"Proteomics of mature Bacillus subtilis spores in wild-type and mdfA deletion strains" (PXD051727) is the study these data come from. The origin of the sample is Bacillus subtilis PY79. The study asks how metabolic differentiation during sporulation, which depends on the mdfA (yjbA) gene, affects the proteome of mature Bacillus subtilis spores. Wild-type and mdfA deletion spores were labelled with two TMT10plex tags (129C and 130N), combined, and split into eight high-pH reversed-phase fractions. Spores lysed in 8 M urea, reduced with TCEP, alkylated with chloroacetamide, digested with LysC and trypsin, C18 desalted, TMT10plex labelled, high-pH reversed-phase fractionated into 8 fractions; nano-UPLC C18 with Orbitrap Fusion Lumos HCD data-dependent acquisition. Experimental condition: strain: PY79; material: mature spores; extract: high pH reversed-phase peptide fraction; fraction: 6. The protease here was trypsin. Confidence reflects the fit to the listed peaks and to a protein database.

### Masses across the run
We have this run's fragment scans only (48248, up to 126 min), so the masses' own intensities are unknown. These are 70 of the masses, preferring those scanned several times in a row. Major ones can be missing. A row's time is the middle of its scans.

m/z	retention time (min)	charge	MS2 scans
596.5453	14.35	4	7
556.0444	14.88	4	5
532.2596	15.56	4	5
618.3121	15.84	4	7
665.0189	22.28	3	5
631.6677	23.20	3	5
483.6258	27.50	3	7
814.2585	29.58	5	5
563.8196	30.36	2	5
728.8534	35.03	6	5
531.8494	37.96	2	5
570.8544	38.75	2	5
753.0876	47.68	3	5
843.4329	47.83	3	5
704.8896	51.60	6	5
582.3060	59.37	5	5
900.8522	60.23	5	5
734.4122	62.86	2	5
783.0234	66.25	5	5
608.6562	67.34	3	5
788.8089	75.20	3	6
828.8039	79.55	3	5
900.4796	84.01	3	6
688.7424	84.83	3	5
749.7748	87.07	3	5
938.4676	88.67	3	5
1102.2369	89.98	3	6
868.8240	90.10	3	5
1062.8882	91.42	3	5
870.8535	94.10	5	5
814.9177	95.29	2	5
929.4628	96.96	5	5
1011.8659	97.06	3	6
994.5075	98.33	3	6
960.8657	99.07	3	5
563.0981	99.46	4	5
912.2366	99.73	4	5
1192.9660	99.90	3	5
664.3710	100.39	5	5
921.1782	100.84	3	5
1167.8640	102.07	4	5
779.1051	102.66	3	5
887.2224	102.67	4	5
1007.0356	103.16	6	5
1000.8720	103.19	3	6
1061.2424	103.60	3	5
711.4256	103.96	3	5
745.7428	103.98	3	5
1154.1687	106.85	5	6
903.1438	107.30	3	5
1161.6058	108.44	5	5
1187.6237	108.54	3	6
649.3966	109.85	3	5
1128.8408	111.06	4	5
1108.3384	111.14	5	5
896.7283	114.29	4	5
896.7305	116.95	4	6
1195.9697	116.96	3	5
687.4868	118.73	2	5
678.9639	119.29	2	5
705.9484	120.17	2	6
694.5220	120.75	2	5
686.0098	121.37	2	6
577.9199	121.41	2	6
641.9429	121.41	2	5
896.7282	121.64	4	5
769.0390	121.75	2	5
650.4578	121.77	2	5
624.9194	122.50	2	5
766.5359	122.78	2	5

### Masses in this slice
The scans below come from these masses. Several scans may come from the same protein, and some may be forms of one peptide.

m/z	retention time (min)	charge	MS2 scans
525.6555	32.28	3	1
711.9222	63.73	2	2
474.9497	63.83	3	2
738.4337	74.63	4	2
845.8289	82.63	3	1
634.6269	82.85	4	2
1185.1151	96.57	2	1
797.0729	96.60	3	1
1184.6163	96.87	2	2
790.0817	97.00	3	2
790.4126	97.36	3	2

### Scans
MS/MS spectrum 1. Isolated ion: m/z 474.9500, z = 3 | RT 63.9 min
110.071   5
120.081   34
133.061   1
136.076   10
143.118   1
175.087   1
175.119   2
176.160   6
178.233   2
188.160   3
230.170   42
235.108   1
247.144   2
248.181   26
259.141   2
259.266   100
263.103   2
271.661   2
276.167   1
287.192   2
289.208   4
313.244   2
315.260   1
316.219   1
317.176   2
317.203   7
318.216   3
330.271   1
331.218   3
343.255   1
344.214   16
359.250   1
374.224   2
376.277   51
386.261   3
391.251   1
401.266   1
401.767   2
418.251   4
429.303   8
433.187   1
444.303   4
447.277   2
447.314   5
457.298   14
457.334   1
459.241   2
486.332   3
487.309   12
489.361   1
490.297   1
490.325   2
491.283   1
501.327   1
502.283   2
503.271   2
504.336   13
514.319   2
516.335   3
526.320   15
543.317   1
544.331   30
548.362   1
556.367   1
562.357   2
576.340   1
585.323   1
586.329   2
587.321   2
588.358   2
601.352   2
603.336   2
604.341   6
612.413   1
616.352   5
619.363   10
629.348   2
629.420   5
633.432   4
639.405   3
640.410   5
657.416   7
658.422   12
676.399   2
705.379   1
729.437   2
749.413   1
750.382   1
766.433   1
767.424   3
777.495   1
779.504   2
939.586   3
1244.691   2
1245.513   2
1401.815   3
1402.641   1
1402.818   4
Best hit: (+229.16)-NISLFDQK(+229.16) (high)
Fragment annotation:
376.277: y1
504.336: y2
619.363: y3
766.433: y4
344.214: b1
457.298: b2
544.331: b3
657.416: b4
359.250: y1-NH3
487.309: y2-NH3
601.352: y3-H2O
526.320: b3-H2O
639.405: b4-H2O
316.219: a1
429.303: a2
516.335: a3
629.420: a4
120.081: immonium F
230.170: intact tag
Likely also present: (+229.16)-GESILFTAK(+229.16)/3 at m/z 475.29, with y2 447.314, b3 503.271, y3 548.362, b4 616.352, b5 729.437

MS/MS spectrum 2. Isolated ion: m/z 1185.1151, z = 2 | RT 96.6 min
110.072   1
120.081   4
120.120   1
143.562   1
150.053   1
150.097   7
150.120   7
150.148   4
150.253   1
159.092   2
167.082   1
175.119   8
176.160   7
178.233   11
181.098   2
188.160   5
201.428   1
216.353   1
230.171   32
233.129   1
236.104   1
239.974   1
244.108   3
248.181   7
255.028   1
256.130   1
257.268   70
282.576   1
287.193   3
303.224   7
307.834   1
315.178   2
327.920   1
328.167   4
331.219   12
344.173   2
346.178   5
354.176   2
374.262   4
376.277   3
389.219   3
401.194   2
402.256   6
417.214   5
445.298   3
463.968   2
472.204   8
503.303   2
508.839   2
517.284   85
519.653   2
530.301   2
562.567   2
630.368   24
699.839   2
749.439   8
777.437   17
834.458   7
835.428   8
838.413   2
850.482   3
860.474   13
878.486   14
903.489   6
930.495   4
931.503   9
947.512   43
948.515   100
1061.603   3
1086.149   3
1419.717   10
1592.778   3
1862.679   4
Best hit: (+229.16)-TADLFTAPSATDPTFALGWR via the M+2 peak (fairly high)
Fragment annotation:
175.119: y1
947.512: y8
331.219: b1
402.256: b2
517.284: b3
630.368: b4
777.437: b5
878.486: b6
344.173: y2-NH3
401.194: y3-NH3
860.474: b6-H2O
931.503: b7-H2O
303.224: a1
374.262: a2
749.439: a5
244.108: internal-GW
256.130: internal-APS
328.167: internal-PTF-H2O
346.178: internal-PTF
389.219: internal-FALG
417.214: internal-FTAP
472.204: internal-PSATD
530.301: internal-PTFAL
120.081: immonium F
159.092: immonium W
230.171: intact tag
948.515: y8 isotope

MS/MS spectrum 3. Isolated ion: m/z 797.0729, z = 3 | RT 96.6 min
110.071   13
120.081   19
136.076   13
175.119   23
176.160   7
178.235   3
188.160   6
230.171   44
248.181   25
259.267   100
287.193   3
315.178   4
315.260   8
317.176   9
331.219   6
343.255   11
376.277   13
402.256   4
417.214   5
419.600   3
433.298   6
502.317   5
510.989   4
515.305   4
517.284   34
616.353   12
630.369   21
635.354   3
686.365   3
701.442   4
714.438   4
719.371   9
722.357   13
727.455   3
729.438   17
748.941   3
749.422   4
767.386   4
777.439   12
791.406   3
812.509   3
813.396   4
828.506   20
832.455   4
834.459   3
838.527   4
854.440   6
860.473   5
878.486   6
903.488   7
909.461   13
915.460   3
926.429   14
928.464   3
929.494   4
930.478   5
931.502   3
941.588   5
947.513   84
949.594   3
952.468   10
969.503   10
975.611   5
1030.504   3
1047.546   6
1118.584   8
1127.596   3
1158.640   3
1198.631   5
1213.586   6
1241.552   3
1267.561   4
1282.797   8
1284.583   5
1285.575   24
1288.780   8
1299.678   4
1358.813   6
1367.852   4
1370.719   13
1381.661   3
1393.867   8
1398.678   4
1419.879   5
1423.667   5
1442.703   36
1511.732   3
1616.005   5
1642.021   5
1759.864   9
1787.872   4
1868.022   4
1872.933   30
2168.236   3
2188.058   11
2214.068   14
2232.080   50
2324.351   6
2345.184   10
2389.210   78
Best hit: (+229.16)-TADLFTAPSATDPTFALGWR, carrying a sodium ion in place of a proton (+21.982 Da) at an undetermined site (fairly high)
Fragment annotation:
175.119: y1
947.513: y8
1511.732: y14
1872.933: y17
331.219: b1
402.256: b2
517.284: b3
630.369: b4
777.439: b5
878.486: b6
1442.703: b12
1787.872: b15
832.455: y7-H2O
1423.667: y13-NH3
928.464: y17-NH3++
860.473: b6-H2O
791.406: precursor-NH3+++
2389.210: precursor
417.214: internal-FTAP
120.081: immonium F
230.171: intact tag

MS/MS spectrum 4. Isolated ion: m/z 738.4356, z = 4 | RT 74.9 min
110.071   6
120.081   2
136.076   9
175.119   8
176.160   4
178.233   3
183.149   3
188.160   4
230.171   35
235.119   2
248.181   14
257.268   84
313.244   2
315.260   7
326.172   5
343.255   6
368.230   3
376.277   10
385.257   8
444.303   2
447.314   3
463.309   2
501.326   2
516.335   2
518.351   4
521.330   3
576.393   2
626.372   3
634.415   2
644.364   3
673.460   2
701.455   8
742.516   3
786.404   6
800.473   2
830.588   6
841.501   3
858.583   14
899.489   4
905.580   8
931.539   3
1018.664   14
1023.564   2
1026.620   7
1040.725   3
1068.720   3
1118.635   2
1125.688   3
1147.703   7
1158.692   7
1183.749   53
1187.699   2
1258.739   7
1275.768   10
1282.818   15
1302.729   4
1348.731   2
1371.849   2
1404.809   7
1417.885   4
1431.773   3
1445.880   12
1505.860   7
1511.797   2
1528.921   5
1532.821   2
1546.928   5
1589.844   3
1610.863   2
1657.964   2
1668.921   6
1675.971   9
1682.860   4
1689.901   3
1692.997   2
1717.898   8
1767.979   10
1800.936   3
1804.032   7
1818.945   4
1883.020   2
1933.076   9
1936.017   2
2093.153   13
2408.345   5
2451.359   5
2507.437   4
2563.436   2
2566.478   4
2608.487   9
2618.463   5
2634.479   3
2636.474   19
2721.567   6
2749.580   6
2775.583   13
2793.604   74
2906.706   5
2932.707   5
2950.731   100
Best hit: (+229.16)-LTGK(+229.16)PLDVYTEQELYK(+229.16)PLR (high)
Fragment annotation:
175.119: y1
385.257: y3
742.516: y4
905.580: y5
1018.664: y6
1147.703: y7
1275.768: y8
1404.809: y9
1505.860: y10
1668.921: y11
1767.979: y12
1883.020: y13
2093.153: y15
2507.437: y17
2608.487: y18
343.255: b1
444.303: b2
501.326: b3
858.583: b4
1068.720: b6
1183.749: b7
1282.818: b8
1445.880: b9
1546.928: b10
1675.971: b11
1804.032: b12
1933.076: b13
2566.478: b16
368.230: y3-NH3
1258.739: y8-NH3
1528.921: b10-H2O
1657.964: b11-H2O
315.260: a1
830.588: a4
1040.725: a6
1417.885: a9
2950.731: precursor
326.172: internal-PLD
516.335: internal-TGK(+229.16)
634.415: internal-LYK(+229.16)
136.076: immonium Y
230.171: intact tag

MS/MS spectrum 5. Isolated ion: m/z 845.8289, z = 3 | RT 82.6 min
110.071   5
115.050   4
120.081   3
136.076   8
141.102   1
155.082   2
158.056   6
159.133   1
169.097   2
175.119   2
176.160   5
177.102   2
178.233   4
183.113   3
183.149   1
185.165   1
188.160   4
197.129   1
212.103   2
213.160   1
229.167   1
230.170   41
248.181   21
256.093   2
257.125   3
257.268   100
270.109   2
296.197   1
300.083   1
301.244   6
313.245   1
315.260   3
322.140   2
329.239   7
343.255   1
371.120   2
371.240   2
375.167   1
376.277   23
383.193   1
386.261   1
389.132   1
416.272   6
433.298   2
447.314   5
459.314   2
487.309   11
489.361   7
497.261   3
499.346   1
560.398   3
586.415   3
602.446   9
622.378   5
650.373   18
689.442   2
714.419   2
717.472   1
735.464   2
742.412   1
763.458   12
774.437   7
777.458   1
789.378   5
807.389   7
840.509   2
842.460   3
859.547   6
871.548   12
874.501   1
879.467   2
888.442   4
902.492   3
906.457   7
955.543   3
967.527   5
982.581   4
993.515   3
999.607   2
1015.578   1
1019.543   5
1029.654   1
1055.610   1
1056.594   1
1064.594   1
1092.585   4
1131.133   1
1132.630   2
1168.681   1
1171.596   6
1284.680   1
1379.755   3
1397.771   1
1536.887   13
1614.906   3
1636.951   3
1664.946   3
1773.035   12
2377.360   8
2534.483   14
Best hit: (+229.16)-VSAYLPGFK(+229.16)DQPGDLIK(+229.16) (high)
Fragment annotation:
376.277: y1
489.361: y2
602.446: y3
717.472: y4
871.548: y6
999.607: y7
1773.035: y12
329.239: b1
416.272: b2
487.309: b3
650.373: b4
763.458: b5
1064.594: b8
1536.887: b10
1664.946: b11
967.527: b14++
982.581: y7-NH3
301.244: a1
459.314: a3
622.378: a4
735.464: a5
1636.951: a11
270.109: internal-PGD
322.140: internal-SAY
383.193: internal-PGDL
774.437: internal-PGFK(+229.16)D
902.492: internal-PGFK(+229.16)DQ
120.081: immonium F
136.076: immonium Y
230.170: intact tag
Likely also present: (+229.16)-M(+15.99)TNNTVLITGGSAGIGLELAK(+229.16)/3 at m/z 845.48, with y2 447.314, y3 560.398, y4 689.442, b5 807.389, y6 859.547, b6 906.457, b7 1019.543, y8 1029.654, b8 1132.630

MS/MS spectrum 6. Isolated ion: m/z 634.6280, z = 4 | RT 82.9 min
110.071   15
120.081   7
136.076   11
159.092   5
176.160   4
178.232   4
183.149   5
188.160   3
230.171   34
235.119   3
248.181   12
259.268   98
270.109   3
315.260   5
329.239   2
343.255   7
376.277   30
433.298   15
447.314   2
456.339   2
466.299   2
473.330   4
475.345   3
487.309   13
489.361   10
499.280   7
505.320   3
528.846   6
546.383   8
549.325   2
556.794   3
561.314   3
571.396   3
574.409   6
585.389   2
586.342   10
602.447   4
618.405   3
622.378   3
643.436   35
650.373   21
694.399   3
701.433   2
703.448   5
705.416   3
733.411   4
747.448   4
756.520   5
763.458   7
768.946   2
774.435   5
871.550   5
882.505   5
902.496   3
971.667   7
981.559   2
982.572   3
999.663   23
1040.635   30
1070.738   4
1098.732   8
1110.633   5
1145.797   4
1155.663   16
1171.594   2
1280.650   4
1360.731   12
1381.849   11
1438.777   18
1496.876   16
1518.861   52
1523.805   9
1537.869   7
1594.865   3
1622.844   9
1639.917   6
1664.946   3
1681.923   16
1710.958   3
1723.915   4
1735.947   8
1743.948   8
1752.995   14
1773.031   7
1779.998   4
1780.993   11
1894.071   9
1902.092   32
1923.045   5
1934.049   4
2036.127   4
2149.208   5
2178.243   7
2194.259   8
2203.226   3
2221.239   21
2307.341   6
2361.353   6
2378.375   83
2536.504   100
Same neutral mass as scan 5, in a different charge state and at about the same time. Shared peaks include scan 5's b4, b5, b11, y1, y2, y3, y6 and y12.
Best hit: (+229.16)-VSAYLPGFK(+229.16)DQPGDLIK(+229.16) (high)
Fragment annotation:
376.277: y1
489.361: y2
602.447: y3
871.550: y6
1773.031: y12
329.239: b1
487.309: b3
650.373: b4
763.458: b5
768.946: b10++
1664.946: b11
1934.049: b14
982.572: y7-NH3
622.378: a4
120.081: immonium F
136.076: immonium Y
230.171: intact tag

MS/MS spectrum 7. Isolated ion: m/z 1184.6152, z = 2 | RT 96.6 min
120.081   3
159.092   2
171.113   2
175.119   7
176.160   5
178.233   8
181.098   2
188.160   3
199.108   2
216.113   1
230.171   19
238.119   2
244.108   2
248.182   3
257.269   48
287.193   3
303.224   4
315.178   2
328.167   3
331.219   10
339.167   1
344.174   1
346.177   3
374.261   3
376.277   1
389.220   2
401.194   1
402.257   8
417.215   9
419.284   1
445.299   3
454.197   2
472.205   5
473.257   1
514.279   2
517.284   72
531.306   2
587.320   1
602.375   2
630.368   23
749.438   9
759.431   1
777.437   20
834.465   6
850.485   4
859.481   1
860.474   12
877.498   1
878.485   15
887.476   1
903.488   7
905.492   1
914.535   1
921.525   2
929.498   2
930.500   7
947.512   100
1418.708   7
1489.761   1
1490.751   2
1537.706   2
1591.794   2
Best hit: (+229.16)-TADLFTAPSATDPTFALGWR via the M+1 peak (high)
Fragment annotation:
175.119: y1
531.306: y4
947.512: y8
1418.708: y13
1489.761: y14
331.219: b1
402.257: b2
517.284: b3
630.368: b4
777.437: b5
878.485: b6
344.174: y2-NH3
401.194: y3-NH3
514.279: y4-NH3
929.498: y8-H2O
759.431: b5-H2O
860.474: b6-H2O
303.224: a1
374.261: a2
602.375: a4
749.438: a5
850.485: a6
171.113: internal-LG
181.098: internal-PT-H2O
199.108: internal-PT
216.113: internal-GW-CO
244.108: internal-GW
328.167: internal-PTF-H2O
346.177: internal-PTF
389.220: internal-FALG
417.215: internal-FTAP
472.205: internal-PSATD
587.320: internal-PTFALG
120.081: immonium F
159.092: immonium W
230.171: intact tag
930.500: y8-H2O isotope
1490.751: y14 isotope

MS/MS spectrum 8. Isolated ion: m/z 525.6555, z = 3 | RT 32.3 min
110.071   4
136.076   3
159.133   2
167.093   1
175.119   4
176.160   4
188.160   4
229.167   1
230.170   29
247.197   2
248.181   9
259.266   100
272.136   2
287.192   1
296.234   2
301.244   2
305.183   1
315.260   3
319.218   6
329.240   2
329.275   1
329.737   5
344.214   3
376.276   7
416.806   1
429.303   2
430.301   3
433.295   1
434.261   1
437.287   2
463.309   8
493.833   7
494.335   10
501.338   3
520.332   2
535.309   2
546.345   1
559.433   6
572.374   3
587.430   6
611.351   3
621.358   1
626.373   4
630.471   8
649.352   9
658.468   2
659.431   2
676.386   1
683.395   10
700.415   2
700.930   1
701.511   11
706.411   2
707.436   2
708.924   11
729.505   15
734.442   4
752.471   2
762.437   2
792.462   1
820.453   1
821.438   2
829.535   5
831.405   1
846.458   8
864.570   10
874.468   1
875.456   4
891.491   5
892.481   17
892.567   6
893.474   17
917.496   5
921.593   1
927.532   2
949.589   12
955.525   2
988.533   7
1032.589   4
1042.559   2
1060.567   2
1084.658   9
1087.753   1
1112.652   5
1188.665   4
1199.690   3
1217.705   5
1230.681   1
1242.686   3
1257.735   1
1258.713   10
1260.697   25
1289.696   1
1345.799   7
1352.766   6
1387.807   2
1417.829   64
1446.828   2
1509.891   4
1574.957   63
Best hit: (+229.16)-K(+229.16)AAYGYSK(+229.16) (high)
Fragment annotation:
376.276: y1
463.309: y2
626.373: y3
683.395: y4
846.458: y5
917.496: y6
988.533: y7
587.430: b1
658.468: b2
329.737: b2++
729.505: b3
892.567: b4
949.589: b5
1112.652: b6
1199.690: b7
559.433: a1
630.471: a2
701.511: a3
864.570: a4
921.593: a5
1084.658: a6
1574.957: precursor
136.076: immonium Y
230.170: intact tag

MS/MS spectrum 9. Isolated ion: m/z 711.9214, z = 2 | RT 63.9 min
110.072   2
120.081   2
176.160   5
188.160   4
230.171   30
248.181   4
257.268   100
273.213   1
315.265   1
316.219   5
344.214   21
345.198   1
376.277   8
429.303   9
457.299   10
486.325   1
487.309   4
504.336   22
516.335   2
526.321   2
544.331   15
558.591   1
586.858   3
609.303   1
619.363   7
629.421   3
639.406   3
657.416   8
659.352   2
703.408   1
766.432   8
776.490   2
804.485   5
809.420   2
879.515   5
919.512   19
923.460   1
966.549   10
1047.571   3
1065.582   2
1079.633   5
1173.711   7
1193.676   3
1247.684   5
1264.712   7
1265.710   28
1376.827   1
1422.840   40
Same neutral mass as scan 1, at another charge and at about the same time. Shared peaks include that scan's b1, b2, b3, b4, y1, y2, y3 and y4.
Best hit: (+229.16)-NISLFDQK(+229.16) (high)
Fragment annotation:
376.277: y1
504.336: y2
619.363: y3
766.432: y4
879.515: y5
966.549: y6
1079.633: y7
344.214: b1
457.299: b2
544.331: b3
657.416: b4
804.485: b5
919.512: b6
1047.571: b7
486.325: y2-H2O
487.309: y2-NH3
526.321: b3-H2O
639.406: b4-H2O
316.219: a1
429.303: a2
516.335: a3
629.421: a4
776.490: a5
703.408: precursor-NH3++
1422.840: precursor
120.081: immonium F
230.171: intact tag

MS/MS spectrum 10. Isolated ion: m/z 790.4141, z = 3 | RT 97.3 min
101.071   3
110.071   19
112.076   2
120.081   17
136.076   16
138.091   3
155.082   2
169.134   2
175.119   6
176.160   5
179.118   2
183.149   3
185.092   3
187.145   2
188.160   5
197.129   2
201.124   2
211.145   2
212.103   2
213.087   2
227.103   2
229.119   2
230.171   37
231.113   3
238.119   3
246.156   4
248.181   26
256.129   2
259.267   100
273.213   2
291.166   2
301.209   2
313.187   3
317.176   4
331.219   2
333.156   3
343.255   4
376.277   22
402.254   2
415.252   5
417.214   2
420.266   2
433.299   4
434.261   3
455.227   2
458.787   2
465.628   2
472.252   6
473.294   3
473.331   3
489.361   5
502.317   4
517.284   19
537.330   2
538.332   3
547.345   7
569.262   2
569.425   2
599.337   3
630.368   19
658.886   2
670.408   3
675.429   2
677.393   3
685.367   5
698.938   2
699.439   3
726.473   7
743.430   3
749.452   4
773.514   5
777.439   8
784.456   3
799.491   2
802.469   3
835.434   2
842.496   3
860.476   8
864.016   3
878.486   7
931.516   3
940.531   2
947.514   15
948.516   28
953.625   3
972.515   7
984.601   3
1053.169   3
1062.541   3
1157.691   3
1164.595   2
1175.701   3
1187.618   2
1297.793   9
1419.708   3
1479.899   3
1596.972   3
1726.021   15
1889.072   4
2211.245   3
Best hit: (+229.16)-TADLFTAPSATDPTFALGWR via the M+2 peak (fairly high)
Fragment annotation:
175.119: y1
947.514: y8
1062.541: y9
331.219: b1
402.254: b2
517.284: b3
630.368: b4
777.439: b5
878.486: b6
860.476: b6-H2O
931.516: b7-H2O
120.081: immonium F
230.171: intact tag
948.516: y8 isotope

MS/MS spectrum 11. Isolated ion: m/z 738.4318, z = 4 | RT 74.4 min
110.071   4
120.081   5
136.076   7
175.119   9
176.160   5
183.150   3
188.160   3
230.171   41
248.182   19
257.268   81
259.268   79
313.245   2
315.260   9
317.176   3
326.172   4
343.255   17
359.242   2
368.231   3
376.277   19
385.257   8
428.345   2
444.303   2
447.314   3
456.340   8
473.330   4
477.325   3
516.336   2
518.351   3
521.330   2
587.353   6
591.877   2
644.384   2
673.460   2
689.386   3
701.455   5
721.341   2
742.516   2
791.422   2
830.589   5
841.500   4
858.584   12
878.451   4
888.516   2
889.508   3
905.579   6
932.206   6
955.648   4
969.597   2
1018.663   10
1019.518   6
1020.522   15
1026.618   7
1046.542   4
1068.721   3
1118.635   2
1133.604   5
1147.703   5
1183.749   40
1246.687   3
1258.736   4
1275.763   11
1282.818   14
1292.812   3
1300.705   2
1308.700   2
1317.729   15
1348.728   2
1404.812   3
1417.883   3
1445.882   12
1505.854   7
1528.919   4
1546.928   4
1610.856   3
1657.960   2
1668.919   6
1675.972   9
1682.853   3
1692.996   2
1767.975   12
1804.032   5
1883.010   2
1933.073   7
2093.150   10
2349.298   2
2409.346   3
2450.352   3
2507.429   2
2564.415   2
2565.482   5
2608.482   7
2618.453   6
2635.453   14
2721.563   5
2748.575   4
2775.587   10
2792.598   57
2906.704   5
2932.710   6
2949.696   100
The same precursor as scan 4. Shared peaks include scan 4's y9, y10, y11, y12, y13, y15, y17 and y18.
Best hit: (+229.16)-LTGK(+229.16)PLDVYTEQELYK(+229.16)PLR (fairly high)
Fragment annotation:
175.119: y1
385.257: y3
742.516: y4
905.579: y5
1018.663: y6
1147.703: y7
1275.763: y8
1404.812: y9
1505.854: y10
1668.919: y11
1767.975: y12
1883.010: y13
2093.150: y15
2507.429: y17
2608.482: y18
343.255: b1
444.303: b2
858.584: b4
1068.721: b6
1183.749: b7
1282.818: b8
1445.882: b9
1546.928: b10
1675.972: b11
1804.032: b12
1933.073: b13
888.516: b17+++
368.231: y3-NH3
1258.736: y8-NH3
1528.919: b10-H2O
1657.960: b11-H2O
315.260: a1
473.330: a3
830.589: a4
1417.883: a9
326.172: internal-PLD
516.336: internal-TGK(+229.16)
136.076: immonium Y
230.171: intact tag

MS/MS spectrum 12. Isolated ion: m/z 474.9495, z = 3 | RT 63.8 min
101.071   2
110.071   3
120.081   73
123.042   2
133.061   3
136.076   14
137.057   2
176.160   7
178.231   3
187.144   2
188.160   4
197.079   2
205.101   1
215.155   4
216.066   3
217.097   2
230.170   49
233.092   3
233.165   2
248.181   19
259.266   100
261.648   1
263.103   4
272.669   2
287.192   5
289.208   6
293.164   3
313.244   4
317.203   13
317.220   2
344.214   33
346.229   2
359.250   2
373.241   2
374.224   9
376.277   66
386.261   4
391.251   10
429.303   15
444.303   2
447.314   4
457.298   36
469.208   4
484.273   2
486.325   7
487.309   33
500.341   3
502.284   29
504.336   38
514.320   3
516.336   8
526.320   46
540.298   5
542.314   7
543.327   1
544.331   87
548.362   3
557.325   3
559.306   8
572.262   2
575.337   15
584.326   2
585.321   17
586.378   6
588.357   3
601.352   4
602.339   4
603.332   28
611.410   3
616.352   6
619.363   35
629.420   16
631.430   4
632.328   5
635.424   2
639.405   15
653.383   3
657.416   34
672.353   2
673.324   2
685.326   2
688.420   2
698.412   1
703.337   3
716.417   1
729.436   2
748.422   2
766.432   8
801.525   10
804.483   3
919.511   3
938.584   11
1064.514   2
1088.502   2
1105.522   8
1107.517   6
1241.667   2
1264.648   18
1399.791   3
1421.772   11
The same precursor as scan 1 and at about the same time. Recurring here: that scan's b1, b2, b3, b4, y1, y2, y3 and y4.
Best hit: (+229.16)-NISLFDQK(+229.16) (high)
Fragment annotation:
376.277: y1
504.336: y2
619.363: y3
766.432: y4
344.214: b1
457.298: b2
544.331: b3
657.416: b4
804.483: b5
919.511: b6
359.250: y1-NH3
486.325: y2-H2O
487.309: y2-NH3
601.352: y3-H2O
602.339: y3-NH3
748.422: y4-H2O
526.320: b3-H2O
639.405: b4-H2O
429.303: a2
516.336: a3
629.420: a4
263.103: internal-FD
101.071: immonium Q
120.081: immonium F
230.170: intact tag

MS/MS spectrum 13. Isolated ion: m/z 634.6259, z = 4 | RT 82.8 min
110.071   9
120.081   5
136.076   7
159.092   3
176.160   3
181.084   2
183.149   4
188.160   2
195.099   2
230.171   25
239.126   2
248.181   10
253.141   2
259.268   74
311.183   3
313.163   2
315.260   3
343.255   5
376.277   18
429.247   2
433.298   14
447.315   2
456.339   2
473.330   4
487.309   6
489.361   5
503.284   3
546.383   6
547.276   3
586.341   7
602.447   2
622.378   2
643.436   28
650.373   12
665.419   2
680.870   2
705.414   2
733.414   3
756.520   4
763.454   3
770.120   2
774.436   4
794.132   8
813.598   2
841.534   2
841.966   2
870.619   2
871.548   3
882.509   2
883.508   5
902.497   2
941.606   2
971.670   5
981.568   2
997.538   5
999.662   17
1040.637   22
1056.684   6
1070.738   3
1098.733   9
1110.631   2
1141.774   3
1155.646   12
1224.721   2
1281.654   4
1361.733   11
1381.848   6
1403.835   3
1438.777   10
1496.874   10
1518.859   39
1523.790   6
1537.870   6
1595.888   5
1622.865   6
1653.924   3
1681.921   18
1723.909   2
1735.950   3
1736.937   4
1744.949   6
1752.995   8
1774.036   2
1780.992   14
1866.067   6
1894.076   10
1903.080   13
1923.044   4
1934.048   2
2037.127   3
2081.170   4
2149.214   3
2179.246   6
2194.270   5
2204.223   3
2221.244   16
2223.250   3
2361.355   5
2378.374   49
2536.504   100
The same precursor as scan 6 and at about the same time. The peaks in common include scan 6's b3, b4, b5, b14, y1, y2, y3 and y6.
Best hit: (+229.16)-VSAYLPGFK(+229.16)DQPGDLIK(+229.16) (fairly high)
Fragment annotation:
376.277: y1
489.361: y2
602.447: y3
871.548: y6
487.309: b3
650.373: b4
763.454: b5
1934.048: b14
622.378: a4
120.081: immonium F
136.076: immonium Y
230.171: intact tag

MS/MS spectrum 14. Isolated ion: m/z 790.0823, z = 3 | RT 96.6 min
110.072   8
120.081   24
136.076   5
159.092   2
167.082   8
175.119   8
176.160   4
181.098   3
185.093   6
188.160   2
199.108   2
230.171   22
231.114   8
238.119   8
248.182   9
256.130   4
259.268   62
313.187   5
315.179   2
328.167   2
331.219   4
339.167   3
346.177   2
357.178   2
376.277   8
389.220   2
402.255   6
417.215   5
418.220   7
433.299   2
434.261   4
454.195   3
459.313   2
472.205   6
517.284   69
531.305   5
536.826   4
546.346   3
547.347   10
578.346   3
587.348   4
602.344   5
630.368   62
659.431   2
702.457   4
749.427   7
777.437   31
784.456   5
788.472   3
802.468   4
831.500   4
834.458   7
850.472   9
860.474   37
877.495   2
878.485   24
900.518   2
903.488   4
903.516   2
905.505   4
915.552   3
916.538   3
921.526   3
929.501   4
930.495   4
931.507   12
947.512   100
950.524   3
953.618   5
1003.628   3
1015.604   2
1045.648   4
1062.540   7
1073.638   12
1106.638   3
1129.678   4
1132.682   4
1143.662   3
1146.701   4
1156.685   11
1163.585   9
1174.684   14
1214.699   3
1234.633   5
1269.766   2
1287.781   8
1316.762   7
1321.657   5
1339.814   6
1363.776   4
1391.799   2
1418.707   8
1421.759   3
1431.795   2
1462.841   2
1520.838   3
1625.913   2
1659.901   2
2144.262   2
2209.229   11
Best hit: (+229.16)-TADLFTAPSATDPTFALGWR via the M+1 peak (high)
Fragment annotation:
175.119: y1
418.220: y3
531.305: y4
602.344: y5
947.512: y8
1062.540: y9
1163.585: y10
1234.633: y11
1321.657: y12
1418.707: y13
331.219: b1
402.255: b2
517.284: b3
630.368: b4
777.437: b5
878.485: b6
929.501: y8-H2O
860.474: b6-H2O
931.507: b7-H2O
167.082: internal-PS-H2O
181.098: internal-PT-H2O
185.093: internal-PS
199.108: internal-PT
238.119: internal-APS-H2O
256.130: internal-APS
328.167: internal-PTF-H2O
346.177: internal-PTF
357.178: internal-TAPS
389.220: internal-FALG
417.215: internal-FTAP
472.205: internal-PSATD
120.081: immonium F
159.092: immonium W
230.171: intact tag

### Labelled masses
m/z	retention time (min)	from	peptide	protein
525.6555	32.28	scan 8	(+229.16)-K(+229.16)AAYGYSK(+229.16)	amiE
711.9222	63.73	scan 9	(+229.16)-NISLFDQK(+229.16)	amiE
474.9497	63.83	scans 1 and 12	(+229.16)-NISLFDQK(+229.16)	amiE
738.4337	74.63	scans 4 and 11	(+229.16)-LTGK(+229.16)PLDVYTEQELYK(+229.16)PLR	amiE
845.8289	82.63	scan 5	(+229.16)-VSAYLPGFK(+229.16)DQPGDLIK(+229.16)	amiE
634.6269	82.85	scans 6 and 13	(+229.16)-VSAYLPGFK(+229.16)DQPGDLIK(+229.16)	amiE
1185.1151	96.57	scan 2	(+229.16)-TADLFTAPSATDPTFALGWR via the M+2 peak	amiE
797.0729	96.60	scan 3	(+229.16)-TADLFTAPSATDPTFALGWR and a sodium ion in place of a proton (+21.982 Da), position not fixed by the fragments	amiE
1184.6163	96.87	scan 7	(+229.16)-TADLFTAPSATDPTFALGWR via the M+1 peak	amiE
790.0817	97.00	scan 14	(+229.16)-TADLFTAPSATDPTFALGWR via the M+1 peak	amiE
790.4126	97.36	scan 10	(+229.16)-TADLFTAPSATDPTFALGWR via the M+2 peak	amiE

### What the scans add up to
- Scans 1, 2, 3, 4, 5, 6, 7, 8, 9, 10, 11, 12, 13 and 14: 5 peptides of N-acetylmuramyl-L-alanine amidase (amiE, O05213). These scans cover residues 80-87, 137-153, 227-245 and 331-358 of its 441 residues.